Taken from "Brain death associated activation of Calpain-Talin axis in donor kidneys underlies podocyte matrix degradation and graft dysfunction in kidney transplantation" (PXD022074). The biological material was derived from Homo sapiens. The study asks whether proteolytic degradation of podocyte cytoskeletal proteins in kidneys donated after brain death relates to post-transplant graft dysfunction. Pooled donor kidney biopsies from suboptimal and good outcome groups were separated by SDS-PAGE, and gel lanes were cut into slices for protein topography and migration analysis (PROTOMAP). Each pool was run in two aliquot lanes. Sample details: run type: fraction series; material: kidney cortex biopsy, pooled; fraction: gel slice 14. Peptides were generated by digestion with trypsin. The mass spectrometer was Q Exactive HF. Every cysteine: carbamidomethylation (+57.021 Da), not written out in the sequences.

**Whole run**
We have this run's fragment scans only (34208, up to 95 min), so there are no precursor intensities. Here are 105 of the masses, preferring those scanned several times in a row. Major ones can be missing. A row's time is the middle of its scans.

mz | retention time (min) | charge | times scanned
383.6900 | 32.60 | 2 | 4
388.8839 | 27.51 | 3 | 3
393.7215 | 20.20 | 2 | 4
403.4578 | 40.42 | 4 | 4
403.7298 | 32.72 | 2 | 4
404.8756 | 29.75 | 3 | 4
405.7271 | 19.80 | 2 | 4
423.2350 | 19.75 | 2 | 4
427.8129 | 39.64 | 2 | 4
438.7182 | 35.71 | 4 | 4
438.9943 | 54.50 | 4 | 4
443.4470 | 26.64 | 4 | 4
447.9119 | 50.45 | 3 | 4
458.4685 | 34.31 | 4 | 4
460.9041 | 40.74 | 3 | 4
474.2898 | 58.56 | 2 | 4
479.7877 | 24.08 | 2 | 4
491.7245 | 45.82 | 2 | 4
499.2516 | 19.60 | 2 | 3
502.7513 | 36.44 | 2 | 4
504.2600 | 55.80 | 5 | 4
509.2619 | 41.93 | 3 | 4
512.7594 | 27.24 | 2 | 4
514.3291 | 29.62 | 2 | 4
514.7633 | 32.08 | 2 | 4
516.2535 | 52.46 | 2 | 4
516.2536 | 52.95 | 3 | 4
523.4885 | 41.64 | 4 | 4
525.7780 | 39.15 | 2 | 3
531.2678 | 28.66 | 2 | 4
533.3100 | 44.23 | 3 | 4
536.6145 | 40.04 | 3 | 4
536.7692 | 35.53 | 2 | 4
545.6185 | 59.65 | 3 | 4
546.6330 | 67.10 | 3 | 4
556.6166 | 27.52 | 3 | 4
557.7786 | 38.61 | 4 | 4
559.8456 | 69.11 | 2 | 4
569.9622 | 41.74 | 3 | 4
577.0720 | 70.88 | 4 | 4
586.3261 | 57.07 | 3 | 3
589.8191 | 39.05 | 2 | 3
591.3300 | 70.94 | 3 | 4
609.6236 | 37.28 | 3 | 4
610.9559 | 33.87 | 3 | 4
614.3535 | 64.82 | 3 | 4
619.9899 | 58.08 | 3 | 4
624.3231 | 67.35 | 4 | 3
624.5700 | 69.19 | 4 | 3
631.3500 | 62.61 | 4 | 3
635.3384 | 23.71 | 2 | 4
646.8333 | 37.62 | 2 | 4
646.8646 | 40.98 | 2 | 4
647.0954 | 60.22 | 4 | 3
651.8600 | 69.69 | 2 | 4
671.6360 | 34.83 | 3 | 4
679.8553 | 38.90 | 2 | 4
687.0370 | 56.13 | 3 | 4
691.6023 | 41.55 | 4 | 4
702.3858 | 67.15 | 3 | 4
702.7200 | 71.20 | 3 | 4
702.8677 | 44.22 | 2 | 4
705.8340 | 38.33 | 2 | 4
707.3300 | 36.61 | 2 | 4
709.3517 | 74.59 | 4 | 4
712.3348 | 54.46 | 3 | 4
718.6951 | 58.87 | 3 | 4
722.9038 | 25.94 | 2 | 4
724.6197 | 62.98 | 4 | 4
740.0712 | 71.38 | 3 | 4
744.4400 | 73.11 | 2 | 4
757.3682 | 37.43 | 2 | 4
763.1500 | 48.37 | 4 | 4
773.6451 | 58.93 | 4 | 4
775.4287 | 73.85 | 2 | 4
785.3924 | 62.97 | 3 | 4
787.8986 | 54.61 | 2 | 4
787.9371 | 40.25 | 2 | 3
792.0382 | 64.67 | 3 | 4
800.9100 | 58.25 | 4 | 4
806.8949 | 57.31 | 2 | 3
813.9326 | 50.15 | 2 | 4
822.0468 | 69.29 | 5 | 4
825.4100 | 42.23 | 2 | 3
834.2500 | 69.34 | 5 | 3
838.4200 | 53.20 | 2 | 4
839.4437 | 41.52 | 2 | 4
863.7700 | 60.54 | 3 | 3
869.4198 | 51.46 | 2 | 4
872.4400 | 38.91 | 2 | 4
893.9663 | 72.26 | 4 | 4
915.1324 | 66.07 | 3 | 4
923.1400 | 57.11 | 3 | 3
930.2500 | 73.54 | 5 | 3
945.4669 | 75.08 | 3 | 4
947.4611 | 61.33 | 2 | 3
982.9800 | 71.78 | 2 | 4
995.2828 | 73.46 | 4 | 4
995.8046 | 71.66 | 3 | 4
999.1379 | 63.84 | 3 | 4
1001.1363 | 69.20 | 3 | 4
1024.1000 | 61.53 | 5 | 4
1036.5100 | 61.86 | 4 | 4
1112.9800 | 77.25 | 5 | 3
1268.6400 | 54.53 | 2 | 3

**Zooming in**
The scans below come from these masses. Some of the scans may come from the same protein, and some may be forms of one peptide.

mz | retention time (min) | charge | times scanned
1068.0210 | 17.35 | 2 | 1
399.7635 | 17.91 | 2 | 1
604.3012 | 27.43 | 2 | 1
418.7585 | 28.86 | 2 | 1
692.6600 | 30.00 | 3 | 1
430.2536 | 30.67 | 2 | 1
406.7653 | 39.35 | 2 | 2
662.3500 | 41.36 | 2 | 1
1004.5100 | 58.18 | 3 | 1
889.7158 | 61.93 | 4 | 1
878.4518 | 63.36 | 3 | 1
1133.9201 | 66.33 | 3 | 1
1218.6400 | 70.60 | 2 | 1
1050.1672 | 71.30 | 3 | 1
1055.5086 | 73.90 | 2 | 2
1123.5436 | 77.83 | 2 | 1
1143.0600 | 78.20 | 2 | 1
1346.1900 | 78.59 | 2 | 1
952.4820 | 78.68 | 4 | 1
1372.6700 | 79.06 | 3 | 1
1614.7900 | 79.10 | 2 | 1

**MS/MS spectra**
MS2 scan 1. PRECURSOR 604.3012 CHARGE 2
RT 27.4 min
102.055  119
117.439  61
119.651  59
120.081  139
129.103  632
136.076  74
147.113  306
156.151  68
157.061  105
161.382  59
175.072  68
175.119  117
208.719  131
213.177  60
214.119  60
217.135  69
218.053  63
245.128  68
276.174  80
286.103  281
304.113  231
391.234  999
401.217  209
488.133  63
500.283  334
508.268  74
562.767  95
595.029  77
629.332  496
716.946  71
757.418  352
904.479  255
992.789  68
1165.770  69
Proposed sequence: SSEFKEVPER - confident, 99%
Protein: Interferon regulatory factor 9 (IRF9, Q00978)
Fragment assignments: [(175.119, "y(1)"), (401.217, "y(3)"), (500.283, "y(4)"), (629.332, "y(5)"), (757.418, "y(6)"), (904.479, "y(7)"), (175.072, "b(2)"), (304.113, "b(3)"), (508.268, "y(8)-H2O++"), (157.061, "b(2)-H2O"), (286.103, "b(3)-H2O"), (102.055, "immonium E"), (120.081, "immonium F")]

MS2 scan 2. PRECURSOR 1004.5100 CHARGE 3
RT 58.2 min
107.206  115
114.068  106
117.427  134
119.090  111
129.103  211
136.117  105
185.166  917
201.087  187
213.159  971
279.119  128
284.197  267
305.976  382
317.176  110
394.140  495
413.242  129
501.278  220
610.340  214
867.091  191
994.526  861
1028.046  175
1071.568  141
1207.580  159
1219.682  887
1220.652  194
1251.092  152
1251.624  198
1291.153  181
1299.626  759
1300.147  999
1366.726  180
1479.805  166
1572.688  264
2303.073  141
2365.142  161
Proposed sequence: LVAEPSGSESSMEQ[+0.9840]VLFPKPGPLEPTQR - leaning, 80%
Protein: Interferon regulatory factor 9 (IRF9, Q00978), if the peptide is right
Fragment assignments: [(501.278, "y(4)"), (994.526, "y(9)"), (1219.682, "y(11)"), (610.340, "y(11)++"), (1366.726, "y(12)"), (1479.805, "y(13)"), (1028.046, "y(18)++"), (1071.568, "y(19)++"), (1251.624, "y(23)++"), (1300.147, "y(24)++"), (213.159, "b(2)"), (284.197, "b(3)"), (413.242, "b(4)"), (1291.153, "y(24)-H2O++"), (2365.142, "b(23)-NH3"), (185.166, "a(2)"), (201.087, "int AE")]

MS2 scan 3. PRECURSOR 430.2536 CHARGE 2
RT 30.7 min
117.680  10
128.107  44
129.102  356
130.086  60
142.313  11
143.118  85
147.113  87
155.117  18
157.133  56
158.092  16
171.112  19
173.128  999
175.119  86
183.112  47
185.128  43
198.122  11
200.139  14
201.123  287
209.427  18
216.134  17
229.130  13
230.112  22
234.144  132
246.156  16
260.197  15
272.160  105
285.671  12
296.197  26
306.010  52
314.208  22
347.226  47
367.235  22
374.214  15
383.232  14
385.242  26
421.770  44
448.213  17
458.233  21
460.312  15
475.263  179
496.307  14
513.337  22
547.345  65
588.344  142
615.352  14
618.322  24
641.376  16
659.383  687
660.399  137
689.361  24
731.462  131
Proposed sequence: SIALTQAR - confident, 99%
Protein: Serine palmitoyltransferase 1 (SPTLC1, O15269)
Fragment assignments: [(175.119, "y(1)"), (246.156, "y(2)"), (374.214, "y(3)"), (475.263, "y(4)"), (588.344, "y(5)"), (659.383, "y(6)"), (201.123, "b(2)"), (272.160, "b(3)"), (385.242, "b(4)"), (158.092, "y(1)-NH3"), (229.130, "y(2)-NH3"), (458.233, "y(4)-NH3"), (285.671, "y(5)-H2O++"), (641.376, "y(6)-H2O"), (183.112, "b(2)-H2O"), (367.235, "b(4)-H2O"), (173.128, "a(2)"), (157.133, "int IA-CO"), (185.128, "int IA"), (230.112, "int TQ")]

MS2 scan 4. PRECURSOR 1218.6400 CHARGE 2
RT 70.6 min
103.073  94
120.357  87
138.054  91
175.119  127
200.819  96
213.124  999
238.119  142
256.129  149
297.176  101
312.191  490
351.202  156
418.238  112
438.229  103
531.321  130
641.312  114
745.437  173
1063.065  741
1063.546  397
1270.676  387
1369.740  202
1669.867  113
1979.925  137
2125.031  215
Proposed sequence: [+42.0106]-AVVPASLSGQDVGSFAYLTIKDR - fairly confident, 90%
Protein: Damage-control phosphatase ARMT1 (ARMT1, Q9H993)
Fragment assignments: [(175.119, "y(1)"), (418.238, "y(3)"), (531.321, "y(4)"), (1270.676, "y(11)"), (1369.740, "y(12)"), (1669.867, "y(15)"), (1063.065, "y(20)++"), (213.124, "b(2)"), (312.191, "b(3)"), (238.119, "int PAS-H2O"), (256.129, "int PAS")]

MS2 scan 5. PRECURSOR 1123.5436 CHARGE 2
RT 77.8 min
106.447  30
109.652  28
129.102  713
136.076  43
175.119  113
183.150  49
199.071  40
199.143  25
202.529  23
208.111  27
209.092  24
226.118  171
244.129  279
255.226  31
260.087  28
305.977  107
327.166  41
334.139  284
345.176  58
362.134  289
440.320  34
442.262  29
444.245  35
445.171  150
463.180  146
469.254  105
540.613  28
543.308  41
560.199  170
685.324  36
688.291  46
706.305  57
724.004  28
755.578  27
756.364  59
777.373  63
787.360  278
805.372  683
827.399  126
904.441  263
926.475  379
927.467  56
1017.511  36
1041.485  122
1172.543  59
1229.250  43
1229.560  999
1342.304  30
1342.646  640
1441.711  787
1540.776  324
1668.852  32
Proposed sequence: LEGGVAYN[+0.9840]VIPATMSASFDFR - tentative, 55%
Protein: Aminoacylase-1 (ACY1, Q03154), if the peptide is right
Fragment assignments: [(175.119, "y(1)"), (1229.560, "y(11)"), (1342.646, "y(12)"), (1441.711, "y(13)"), (805.372, "b(8)"), (904.441, "b(9)"), (787.360, "b(8)-H2O"), (777.373, "a(8)"), (136.076, "immonium Y")]

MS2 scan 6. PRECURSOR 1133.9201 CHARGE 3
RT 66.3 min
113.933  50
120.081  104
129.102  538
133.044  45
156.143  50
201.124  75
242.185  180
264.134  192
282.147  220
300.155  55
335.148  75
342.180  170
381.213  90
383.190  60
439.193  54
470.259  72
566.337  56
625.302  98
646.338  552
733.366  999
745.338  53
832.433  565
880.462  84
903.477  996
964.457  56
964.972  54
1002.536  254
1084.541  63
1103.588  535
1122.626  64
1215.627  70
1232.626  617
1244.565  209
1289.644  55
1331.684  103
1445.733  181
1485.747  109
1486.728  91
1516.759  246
Proposed sequence: LKPPFPADVGVFGCPTTVANVETVAVSPTICR - fairly confident, 90%
Protein: NADH dehydrogenase [ubiquinone] flavoprotein 1, mitochondrial (NDUFV1, P49821)
Fragment assignments: [(335.148, "y(2)"), (646.338, "y(5)"), (733.366, "y(6)"), (832.433, "y(7)"), (903.477, "y(8)"), (1002.536, "y(9)"), (1103.588, "y(10)"), (1232.626, "y(11)"), (1331.684, "y(12)"), (1445.733, "y(13)"), (1516.759, "y(14)"), (242.185, "b(2)"), (1485.747, "b(14)"), (566.337, "b(5)-NH3"), (201.124, "int TV"), (300.155, "int PTT"), (342.180, "int PPF"), (383.190, "int PADV"), (470.259, "int PTTVA"), (120.081, "immonium F"), (133.044, "immonium C(cam)")]

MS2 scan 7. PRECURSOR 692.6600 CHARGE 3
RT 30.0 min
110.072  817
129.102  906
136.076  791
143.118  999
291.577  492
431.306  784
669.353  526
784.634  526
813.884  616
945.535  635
Proposed sequence: VADYCEDNYVQATDKRK selected as M+1 - fairly confident, 85%
Protein: ABI gene family member 3 (ABI3, Q9P2A4)
Fragment assignments: [(431.306, "y(3)"), (945.535, "y(8)"), (669.353, "y(11)++"), (813.884, "y(13)++"), (129.102, "y(1)-H2O"), (143.118, "a(2)"), (136.076, "immonium Y")]

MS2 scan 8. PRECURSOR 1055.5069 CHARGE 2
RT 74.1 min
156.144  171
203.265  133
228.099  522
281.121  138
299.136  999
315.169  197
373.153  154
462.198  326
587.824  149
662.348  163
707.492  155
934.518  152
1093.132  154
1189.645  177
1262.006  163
Proposed sequence: [+42.0106]-GAGAYICGEETALIESIEGK - tentative, 40%
Protein: NADH dehydrogenase [ubiquinone] flavoprotein 1, mitochondrial (NDUFV1, P49821), if the peptide is right
Fragment assignments: [(662.348, "y(6)"), (1189.645, "y(11)"), (228.099, "b(3)"), (299.136, "b(4)"), (462.198, "b(5)"), (315.169, "y(3)-H2O"), (281.121, "b(4)-H2O")]

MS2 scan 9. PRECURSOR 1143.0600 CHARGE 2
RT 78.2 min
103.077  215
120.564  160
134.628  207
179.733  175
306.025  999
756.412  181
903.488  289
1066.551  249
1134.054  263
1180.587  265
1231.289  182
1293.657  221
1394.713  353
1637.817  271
Proposed sequence: QAATEFGWTLNYGGIALMWR - fairly confident, 90%
Protein: 6-phosphogluconate dehydrogenase, decarboxylating (PGD, P52209)
Fragment assignments: [(903.488, "y(8)"), (1066.551, "y(9)"), (1180.587, "y(10)"), (1293.657, "y(11)"), (1394.713, "y(12)"), (1637.817, "y(14)"), (1134.054, "prec-H2O++")]

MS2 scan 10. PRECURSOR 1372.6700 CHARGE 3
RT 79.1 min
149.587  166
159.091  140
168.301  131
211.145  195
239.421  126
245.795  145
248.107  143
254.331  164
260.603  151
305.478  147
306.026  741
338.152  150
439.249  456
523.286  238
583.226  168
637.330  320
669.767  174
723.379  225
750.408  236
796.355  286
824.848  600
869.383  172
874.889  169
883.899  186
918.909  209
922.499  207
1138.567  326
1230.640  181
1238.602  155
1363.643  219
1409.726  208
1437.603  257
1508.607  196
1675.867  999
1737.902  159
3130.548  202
Proposed sequence: DSGWHPQSEADQVATGVAIGMGMIPLEVVSETALNFQTK selected as M+2 - fairly confident, 90%
Protein: 3-oxoacyl-[acyl-carrier-protein] synthase, mitochondrial (OXSM, Q9NWU1)
Fragment assignments: [(523.286, "y(4)"), (637.330, "y(5)"), (750.408, "y(6)"), (922.499, "y(8)"), (1138.567, "y(10)"), (1675.867, "y(15)"), (583.226, "b(5)"), (669.767, "b(12)++"), (1437.603, "b(13)"), (918.909, "b(18)++"), (824.848, "b(16)-H2O++"), (874.889, "b(17)-NH3++"), (211.145, "int IP"), (159.091, "immonium W")]

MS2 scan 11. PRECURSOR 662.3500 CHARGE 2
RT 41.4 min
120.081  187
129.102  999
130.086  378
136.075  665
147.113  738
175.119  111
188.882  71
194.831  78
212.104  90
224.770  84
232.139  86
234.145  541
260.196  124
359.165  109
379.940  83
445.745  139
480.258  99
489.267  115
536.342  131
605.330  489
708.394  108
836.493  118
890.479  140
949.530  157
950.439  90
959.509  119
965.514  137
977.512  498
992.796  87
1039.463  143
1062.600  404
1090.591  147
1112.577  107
Proposed sequence: NPFEKGDLYIK - confident, 99%
Protein: DnaJ homolog subfamily A member 2 (DNAJA2, O60884)
Fragment assignments: [(147.113, "y(1)"), (260.196, "y(2)"), (536.342, "y(4)"), (708.394, "y(6)"), (836.493, "y(7)"), (965.514, "y(8)"), (1112.577, "y(9)"), (605.330, "y(10)++"), (212.104, "b(2)"), (359.165, "b(3)"), (129.102, "y(1)-H2O"), (130.086, "y(1)-NH3"), (120.081, "immonium F"), (136.075, "immonium Y")]

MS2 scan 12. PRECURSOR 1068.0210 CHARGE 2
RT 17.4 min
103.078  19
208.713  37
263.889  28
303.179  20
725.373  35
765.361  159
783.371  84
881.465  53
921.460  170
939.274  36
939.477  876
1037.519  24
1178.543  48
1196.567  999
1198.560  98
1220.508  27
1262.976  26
Proposed sequence: MLLSGGDPPAQEWFMVQTK - tentative, 60%
Protein: Protein NYNRIN (NYNRIN, Q9P2P1), if the peptide is right
Fragment assignments: [(939.477, "b(10)"), (1196.567, "b(12)"), (921.460, "b(10)-H2O"), (1178.543, "b(12)-H2O")]

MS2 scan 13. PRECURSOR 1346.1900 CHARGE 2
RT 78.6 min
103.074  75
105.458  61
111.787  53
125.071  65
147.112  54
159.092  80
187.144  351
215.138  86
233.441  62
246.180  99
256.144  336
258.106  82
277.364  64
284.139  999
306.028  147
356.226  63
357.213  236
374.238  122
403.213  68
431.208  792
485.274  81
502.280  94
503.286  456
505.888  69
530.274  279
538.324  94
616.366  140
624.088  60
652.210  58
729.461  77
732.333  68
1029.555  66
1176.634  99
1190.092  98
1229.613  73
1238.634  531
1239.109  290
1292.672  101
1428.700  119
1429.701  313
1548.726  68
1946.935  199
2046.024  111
Proposed sequence: TIPWFVSDTTIHDFN[+0.9840]WLIEQVK selected as M+1 - leaning, 65% or TIPWFVSDTTIHDFNWLIEQVK selected as M+2 - doubtful, 20%
Either deamidation, or the instrument picked a heavier isotope.
Protein: Damage-control phosphatase ARMT1 (ARMT1, Q9H993)
Fragment assignments under the best match: [(147.112, "y(1)"), (246.180, "y(2)"), (374.238, "y(3)"), (503.286, "y(4)"), (616.366, "y(5)"), (729.461, "y(6)"), (1292.672, "y(10)"), (1429.701, "y(11)"), (1946.935, "y(16)"), (2046.024, "y(17)"), (1190.092, "y(19)++"), (1238.634, "y(20)++"), (215.138, "b(2)"), (356.226, "y(3)-H2O"), (357.213, "y(3)-NH3"), (485.274, "y(4)-H2O"), (1229.613, "y(20)-H2O++"), (187.144, "a(2)"), (256.144, "int PW-CO"), (284.139, "int PW"), (431.208, "int PWF"), (530.274, "int PWFV"), (732.333, "int PWFVSD"), (159.092, "immonium W")]

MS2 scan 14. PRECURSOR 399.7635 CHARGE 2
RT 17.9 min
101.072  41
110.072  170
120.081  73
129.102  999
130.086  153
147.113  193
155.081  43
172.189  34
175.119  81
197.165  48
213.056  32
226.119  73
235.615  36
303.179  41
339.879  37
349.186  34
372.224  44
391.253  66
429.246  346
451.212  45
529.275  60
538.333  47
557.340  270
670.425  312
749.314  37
Proposed sequence: KLKGPQK - confident, 99%
Protein: 6-phosphogluconate dehydrogenase, decarboxylating (PGD, P52209)
Fragment assignments: [(147.113, "y(1)"), (372.224, "y(3)"), (429.246, "y(4)"), (557.340, "y(5)"), (670.425, "y(6)"), (129.102, "y(1)-H2O"), (130.086, "y(1)-NH3"), (391.253, "prec-NH3++"), (155.081, "int GP"), (226.119, "int PQ"), (101.072, "immonium Q")]

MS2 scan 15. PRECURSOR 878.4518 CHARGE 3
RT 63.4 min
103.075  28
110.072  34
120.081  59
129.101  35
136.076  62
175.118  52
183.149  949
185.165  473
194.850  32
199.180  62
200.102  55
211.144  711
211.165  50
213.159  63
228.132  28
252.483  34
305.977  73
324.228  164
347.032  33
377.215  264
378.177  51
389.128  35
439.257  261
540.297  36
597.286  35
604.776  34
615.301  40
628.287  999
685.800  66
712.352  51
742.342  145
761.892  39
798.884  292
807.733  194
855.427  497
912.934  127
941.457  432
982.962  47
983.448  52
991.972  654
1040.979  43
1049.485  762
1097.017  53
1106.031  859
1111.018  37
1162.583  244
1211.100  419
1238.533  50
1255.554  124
Proposed sequence: LVPLLDTGDIIIDGGNSEYRDTTR - confident, 99%
Protein: 6-phosphogluconate dehydrogenase, decarboxylating (PGD, P52209)
Fragment assignments: [(175.118, "y(1)"), (377.215, "y(3)"), (1255.554, "y(11)"), (628.287, "y(11)++"), (685.800, "y(12)++"), (742.342, "y(13)++"), (798.884, "y(14)++"), (855.427, "y(15)++"), (912.934, "y(16)++"), (941.457, "y(17)++"), (991.972, "y(18)++"), (1049.485, "y(19)++"), (1106.031, "y(20)++"), (1162.583, "y(21)++"), (1211.100, "y(22)++"), (807.733, "y(22)+++"), (213.159, "b(2)"), (1238.533, "y(11)-NH3"), (982.962, "y(18)-H2O++"), (983.448, "y(18)-NH3++"), (1040.979, "y(19)-NH3++"), (1097.017, "y(20)-H2O++"), (185.165, "a(2)"), (183.149, "int PL-CO"), (211.144, "int PL"), (324.228, "int PLL"), (389.128, "int DTGD"), (439.257, "int PLLD"), (136.076, "immonium Y")]

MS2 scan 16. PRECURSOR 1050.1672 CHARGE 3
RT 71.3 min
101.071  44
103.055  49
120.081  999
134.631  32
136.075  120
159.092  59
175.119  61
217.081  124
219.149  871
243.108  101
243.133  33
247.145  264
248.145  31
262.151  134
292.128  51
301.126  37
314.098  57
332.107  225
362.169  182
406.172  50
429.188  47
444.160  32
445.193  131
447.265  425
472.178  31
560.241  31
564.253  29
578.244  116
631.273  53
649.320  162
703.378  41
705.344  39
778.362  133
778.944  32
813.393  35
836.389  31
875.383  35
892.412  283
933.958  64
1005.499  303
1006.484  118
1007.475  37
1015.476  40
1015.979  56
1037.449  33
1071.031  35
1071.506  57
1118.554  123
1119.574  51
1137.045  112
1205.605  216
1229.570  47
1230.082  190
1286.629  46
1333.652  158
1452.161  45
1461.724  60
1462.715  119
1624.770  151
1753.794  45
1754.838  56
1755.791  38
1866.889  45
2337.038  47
Proposed sequence: FVDTDIWNQYLEYQQSLLNESDGKSR - confident, 99%
Protein: Damage-control phosphatase ARMT1 (ARMT1, Q9H993)
Fragment assignments: [(175.119, "y(1)"), (262.151, "y(2)"), (447.265, "y(4)"), (649.320, "y(6)"), (778.362, "y(7)"), (892.412, "y(8)"), (1005.499, "y(9)"), (1118.554, "y(10)"), (1205.605, "y(11)"), (1333.652, "y(12)"), (1461.724, "y(13)"), (1624.770, "y(14)"), (1753.794, "y(15)"), (1866.889, "y(16)"), (933.958, "y(16)++"), (1015.476, "y(17)++"), (1229.570, "y(20)++"), (247.145, "b(2)"), (362.169, "b(3)"), (578.244, "b(5)"), (875.383, "y(8)-NH3"), (1006.484, "y(17)-H2O++"), (1071.031, "y(18)-NH3++"), (560.241, "b(5)-H2O"), (219.149, "a(2)"), (217.081, "int DT"), (243.108, "int NQ"), (243.133, "int LE"), (292.128, "int QY"), (301.126, "int WN"), (314.098, "int DTD-H2O"), (332.107, "int DTD"), (406.172, "int NQY"), (429.188, "int WNQ"), (445.193, "int DTDI"), (101.071, "immonium Q"), (120.081, "immonium F"), (136.075, "immonium Y"), (159.092, "immonium W"), (1015.979, "y(17)++ 13C")]

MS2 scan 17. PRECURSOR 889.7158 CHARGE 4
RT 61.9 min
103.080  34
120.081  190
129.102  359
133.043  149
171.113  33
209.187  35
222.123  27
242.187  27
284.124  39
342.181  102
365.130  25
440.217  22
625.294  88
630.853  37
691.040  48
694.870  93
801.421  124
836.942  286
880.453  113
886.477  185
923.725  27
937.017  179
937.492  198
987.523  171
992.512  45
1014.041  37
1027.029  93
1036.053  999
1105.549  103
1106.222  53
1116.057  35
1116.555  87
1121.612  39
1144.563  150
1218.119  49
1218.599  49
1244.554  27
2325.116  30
Proposed sequence: LKPPFPADVGVFGCPTTVANVETVAVSPTICRR - fairly confident, 90%
Protein: NADH dehydrogenase [ubiquinone] flavoprotein 1, mitochondrial (NDUFV1, P49821)
Fragment assignments: [(694.870, "y(12)++"), (801.421, "y(14)++"), (836.942, "y(15)++"), (886.477, "y(16)++"), (937.017, "y(17)++"), (987.523, "y(18)++"), (1036.053, "y(19)++"), (691.040, "y(19)+++"), (1116.057, "y(20)++"), (1144.563, "y(21)++"), (1218.119, "y(22)++"), (1105.549, "y(31)+++"), (242.187, "b(2)"), (1027.029, "y(19)-H2O++"), (171.113, "int VA"), (284.124, "int PAD"), (342.181, "int PPF"), (365.130, "int FGC"), (625.294, "int PPFPAD"), (120.081, "immonium F"), (133.043, "immonium C(cam)"), (1116.555, "y(20)++ 13C")]

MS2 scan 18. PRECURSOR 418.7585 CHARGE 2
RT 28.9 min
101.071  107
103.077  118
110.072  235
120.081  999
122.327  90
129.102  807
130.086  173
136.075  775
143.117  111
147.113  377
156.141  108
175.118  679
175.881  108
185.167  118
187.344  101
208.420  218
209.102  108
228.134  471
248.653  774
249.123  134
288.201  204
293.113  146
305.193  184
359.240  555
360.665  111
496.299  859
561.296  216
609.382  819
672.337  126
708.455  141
Proposed sequence: GAVLHALR - confident, 99%
Protein: Ribosome assembly protein METTL17, mitochondrial (METTL17, Q9H7H0)
Fragment assignments: [(175.118, "y(1)"), (288.201, "y(2)"), (359.240, "y(3)"), (496.299, "y(4)"), (248.653, "y(4)++"), (609.382, "y(5)"), (305.193, "y(5)++"), (708.455, "y(6)"), (228.134, "b(3)"), (101.071, "a(2)"), (209.102, "int HA"), (110.072, "immonium H")]

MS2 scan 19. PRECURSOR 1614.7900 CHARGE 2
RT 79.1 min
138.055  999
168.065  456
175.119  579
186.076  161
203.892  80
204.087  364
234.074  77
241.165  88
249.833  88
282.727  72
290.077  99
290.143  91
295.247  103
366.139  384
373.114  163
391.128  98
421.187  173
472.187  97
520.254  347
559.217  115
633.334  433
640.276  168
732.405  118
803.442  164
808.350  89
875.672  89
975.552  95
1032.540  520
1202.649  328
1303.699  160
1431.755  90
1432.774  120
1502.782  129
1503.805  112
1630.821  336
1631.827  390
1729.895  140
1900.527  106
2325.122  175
Proposed sequence: SVCETVLM[+15.9949]DFDALVQ[+0.9840]AQTGLGTAAVIVMDR selected as M+1 - tentative, 55% or SVCETVLM[+15.9949]DFDALVQAQTGLGTAAVIVMDR selected as M+2 - doubtful, 35%
Either deamidation, or the instrument picked a heavier isotope.
Protein: NADH dehydrogenase [ubiquinone] flavoprotein 1, mitochondrial (NDUFV1, P49821)
Fragment assignments under the best match: [(175.119, "y(1)"), (290.143, "y(2)"), (421.187, "y(3)"), (520.254, "y(4)"), (633.334, "y(5)"), (732.405, "y(6)"), (803.442, "y(7)"), (1032.540, "y(10)"), (1202.649, "y(12)"), (1303.699, "y(13)"), (1431.755, "y(14)"), (1502.782, "y(15)"), (1631.827, "y(16)"), (559.217, "b(5)-H2O"), (290.077, "int CE"), (373.114, "int CET-H2O"), (391.128, "int CET")]

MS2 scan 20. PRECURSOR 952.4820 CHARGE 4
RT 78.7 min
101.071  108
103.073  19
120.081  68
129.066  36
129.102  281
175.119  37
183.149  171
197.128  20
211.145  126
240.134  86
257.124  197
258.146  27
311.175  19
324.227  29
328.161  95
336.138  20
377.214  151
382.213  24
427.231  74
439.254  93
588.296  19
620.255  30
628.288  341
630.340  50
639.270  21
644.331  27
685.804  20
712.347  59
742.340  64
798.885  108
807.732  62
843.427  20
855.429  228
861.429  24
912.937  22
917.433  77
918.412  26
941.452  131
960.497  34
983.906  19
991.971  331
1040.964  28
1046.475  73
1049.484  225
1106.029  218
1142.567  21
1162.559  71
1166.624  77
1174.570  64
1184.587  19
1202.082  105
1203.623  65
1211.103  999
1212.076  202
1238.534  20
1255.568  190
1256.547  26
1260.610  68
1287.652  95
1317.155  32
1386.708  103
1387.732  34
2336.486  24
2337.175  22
Against scan 15, this peptide measures about 1173.57 Da heavier. The peaks in common include scan 15's y(16)++, y(17)++, y(18)++, y(19)++, y(20)++, y(21)++, y(22)++ and y(22)+++. Moved by the same mass: scan 15's b(2) to 1386.708 (b(13) here).
Proposed sequence: AGQAVDDFIEKLVPLLDTGDIIIDGGNSEYRDTTR - confident, 99%
Protein: 6-phosphogluconate dehydrogenase, decarboxylating (PGD, P52209)
Fragment assignments: [(175.119, "y(1)"), (377.214, "y(3)"), (1255.568, "y(11)"), (628.288, "y(11)++"), (685.804, "y(12)++"), (742.340, "y(13)++"), (798.885, "y(14)++"), (855.429, "y(15)++"), (912.937, "y(16)++"), (941.452, "y(17)++"), (991.971, "y(18)++"), (1049.484, "y(19)++"), (1106.029, "y(20)++"), (1162.559, "y(21)++"), (1211.103, "y(22)++"), (807.732, "y(22)+++"), (1317.155, "y(24)++"), (129.066, "b(2)"), (257.124, "b(3)"), (328.161, "b(4)"), (427.231, "b(5)"), (917.433, "b(9)"), (1046.475, "b(10)"), (1174.570, "b(11)"), (1287.652, "b(12)"), (644.331, "b(12)++"), (1386.708, "b(13)"), (1238.534, "y(11)-NH3"), (1040.964, "y(19)-NH3++"), (1202.082, "y(22)-H2O++"), (639.270, "b(7)-H2O"), (101.071, "a(2)"), (183.149, "int PL-CO"), (197.128, "int VP"), (211.145, "int PL"), (240.134, "int EK-H2O"), (258.146, "int EK"), (324.227, "int PLL"), (439.254, "int PLLD"), (120.081, "immonium F")]

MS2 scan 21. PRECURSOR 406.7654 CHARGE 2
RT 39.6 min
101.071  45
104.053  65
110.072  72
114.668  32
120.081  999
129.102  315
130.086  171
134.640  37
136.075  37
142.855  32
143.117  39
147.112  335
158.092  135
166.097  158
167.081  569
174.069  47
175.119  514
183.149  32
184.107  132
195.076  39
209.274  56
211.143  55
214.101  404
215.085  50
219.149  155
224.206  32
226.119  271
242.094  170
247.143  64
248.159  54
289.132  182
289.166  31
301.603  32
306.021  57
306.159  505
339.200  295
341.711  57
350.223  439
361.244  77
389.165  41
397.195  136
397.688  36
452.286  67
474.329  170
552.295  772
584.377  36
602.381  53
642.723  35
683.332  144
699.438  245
Proposed sequence: IPQILTK - confident, 99%
Protein: Damage-control phosphatase ARMT1 (ARMT1, Q9H993)
Fragment assignments: [(147.112, "y(1)"), (248.159, "y(2)"), (361.244, "y(3)"), (474.329, "y(4)"), (602.381, "y(5)"), (699.438, "y(6)"), (350.223, "y(6)++"), (211.143, "b(2)"), (339.200, "b(3)"), (452.286, "b(4)"), (129.102, "y(1)-H2O"), (130.086, "y(1)-NH3"), (584.377, "y(5)-H2O"), (341.711, "y(6)-NH3++"), (183.149, "a(2)"), (101.071, "immonium Q")]

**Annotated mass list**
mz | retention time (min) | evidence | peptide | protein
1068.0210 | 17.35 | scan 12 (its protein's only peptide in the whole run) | MLLSGGDPPAQEWFMVQTK (uncertain) | NYNRIN, if the peptide is right (rests on one peptide)
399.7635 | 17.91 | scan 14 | KLKGPQK | PGD
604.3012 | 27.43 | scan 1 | SSEFKEVPER | IRF9
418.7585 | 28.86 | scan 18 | GAVLHALR | METTL17
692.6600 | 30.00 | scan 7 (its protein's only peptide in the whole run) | VADYCEDNYVQATDKRK selected as M+1 | ABI3 (rests on one peptide)
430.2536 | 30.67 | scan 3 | SIALTQAR | SPTLC1
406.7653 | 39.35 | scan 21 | IPQILTK | ARMT1
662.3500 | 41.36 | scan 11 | NPFEKGDLYIK | DNAJA2
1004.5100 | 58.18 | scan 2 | LVAEPSGSESSMEQ[+0.9840]VLFPKPGPLEPTQR (uncertain) | IRF9, if the peptide is right
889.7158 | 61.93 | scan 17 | LKPPFPADVGVFGCPTTVANVETVAVSPTICRR | NDUFV1
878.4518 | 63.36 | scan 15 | LVPLLDTGDIIIDGGNSEYRDTTR | PGD
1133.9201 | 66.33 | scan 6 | LKPPFPADVGVFGCPTTVANVETVAVSPTICR | NDUFV1
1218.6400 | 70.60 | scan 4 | [+42.0106]-AVVPASLSGQDVGSFAYLTIKDR | ARMT1
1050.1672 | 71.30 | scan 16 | FVDTDIWNQYLEYQQSLLNESDGKSR | ARMT1
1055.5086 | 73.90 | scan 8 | [+42.0106]-GAGAYICGEETALIESIEGK (only a guess) | NDUFV1, if the peptide is right
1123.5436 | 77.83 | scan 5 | LEGGVAYN[+0.9840]VIPATMSASFDFR (uncertain) | ACY1, if the peptide is right
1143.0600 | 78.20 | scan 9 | QAATEFGWTLNYGGIALMWR | PGD
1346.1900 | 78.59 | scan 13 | TIPWFVSDTTIHDFN[+0.9840]WLIEQVK selected as M+1 (uncertain) | ARMT1
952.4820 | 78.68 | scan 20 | AGQAVDDFIEKLVPLLDTGDIIIDGGNSEYRDTTR | PGD
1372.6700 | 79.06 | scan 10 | DSGWHPQSEADQVATGVAIGMGMIPLEVVSETALNFQTK selected as M+2 | OXSM
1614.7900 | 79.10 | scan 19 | SVCETVLM[+15.9949]DFDALVQ[+0.9840]AQTGLGTAAVIVMDR selected as M+1 (uncertain) | NDUFV1

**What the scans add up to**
- Scans 4, 13, 16 and 21: 4 peptides of Damage-control phosphatase ARMT1 (ARMT1, Q9H993). These scans cover residues 2-31, 82-107 and 284-305 of its 441 residues.
- Scans 6, 17 and 19: 3 peptides of NADH dehydrogenase [ubiquinone] flavoprotein 1, mitochondrial (NDUFV1, P49821). These scans cover residues 225-257 and 330-359 of its 464 residues. Scan 8 may belong here too.
- Scans 9, 14, 15 and 20: 4 peptides of 6-phosphogluconate dehydrogenase, decarboxylating (PGD, P52209). These scans cover residues 77-111, 303-309 and 344-363 of its 483 residues.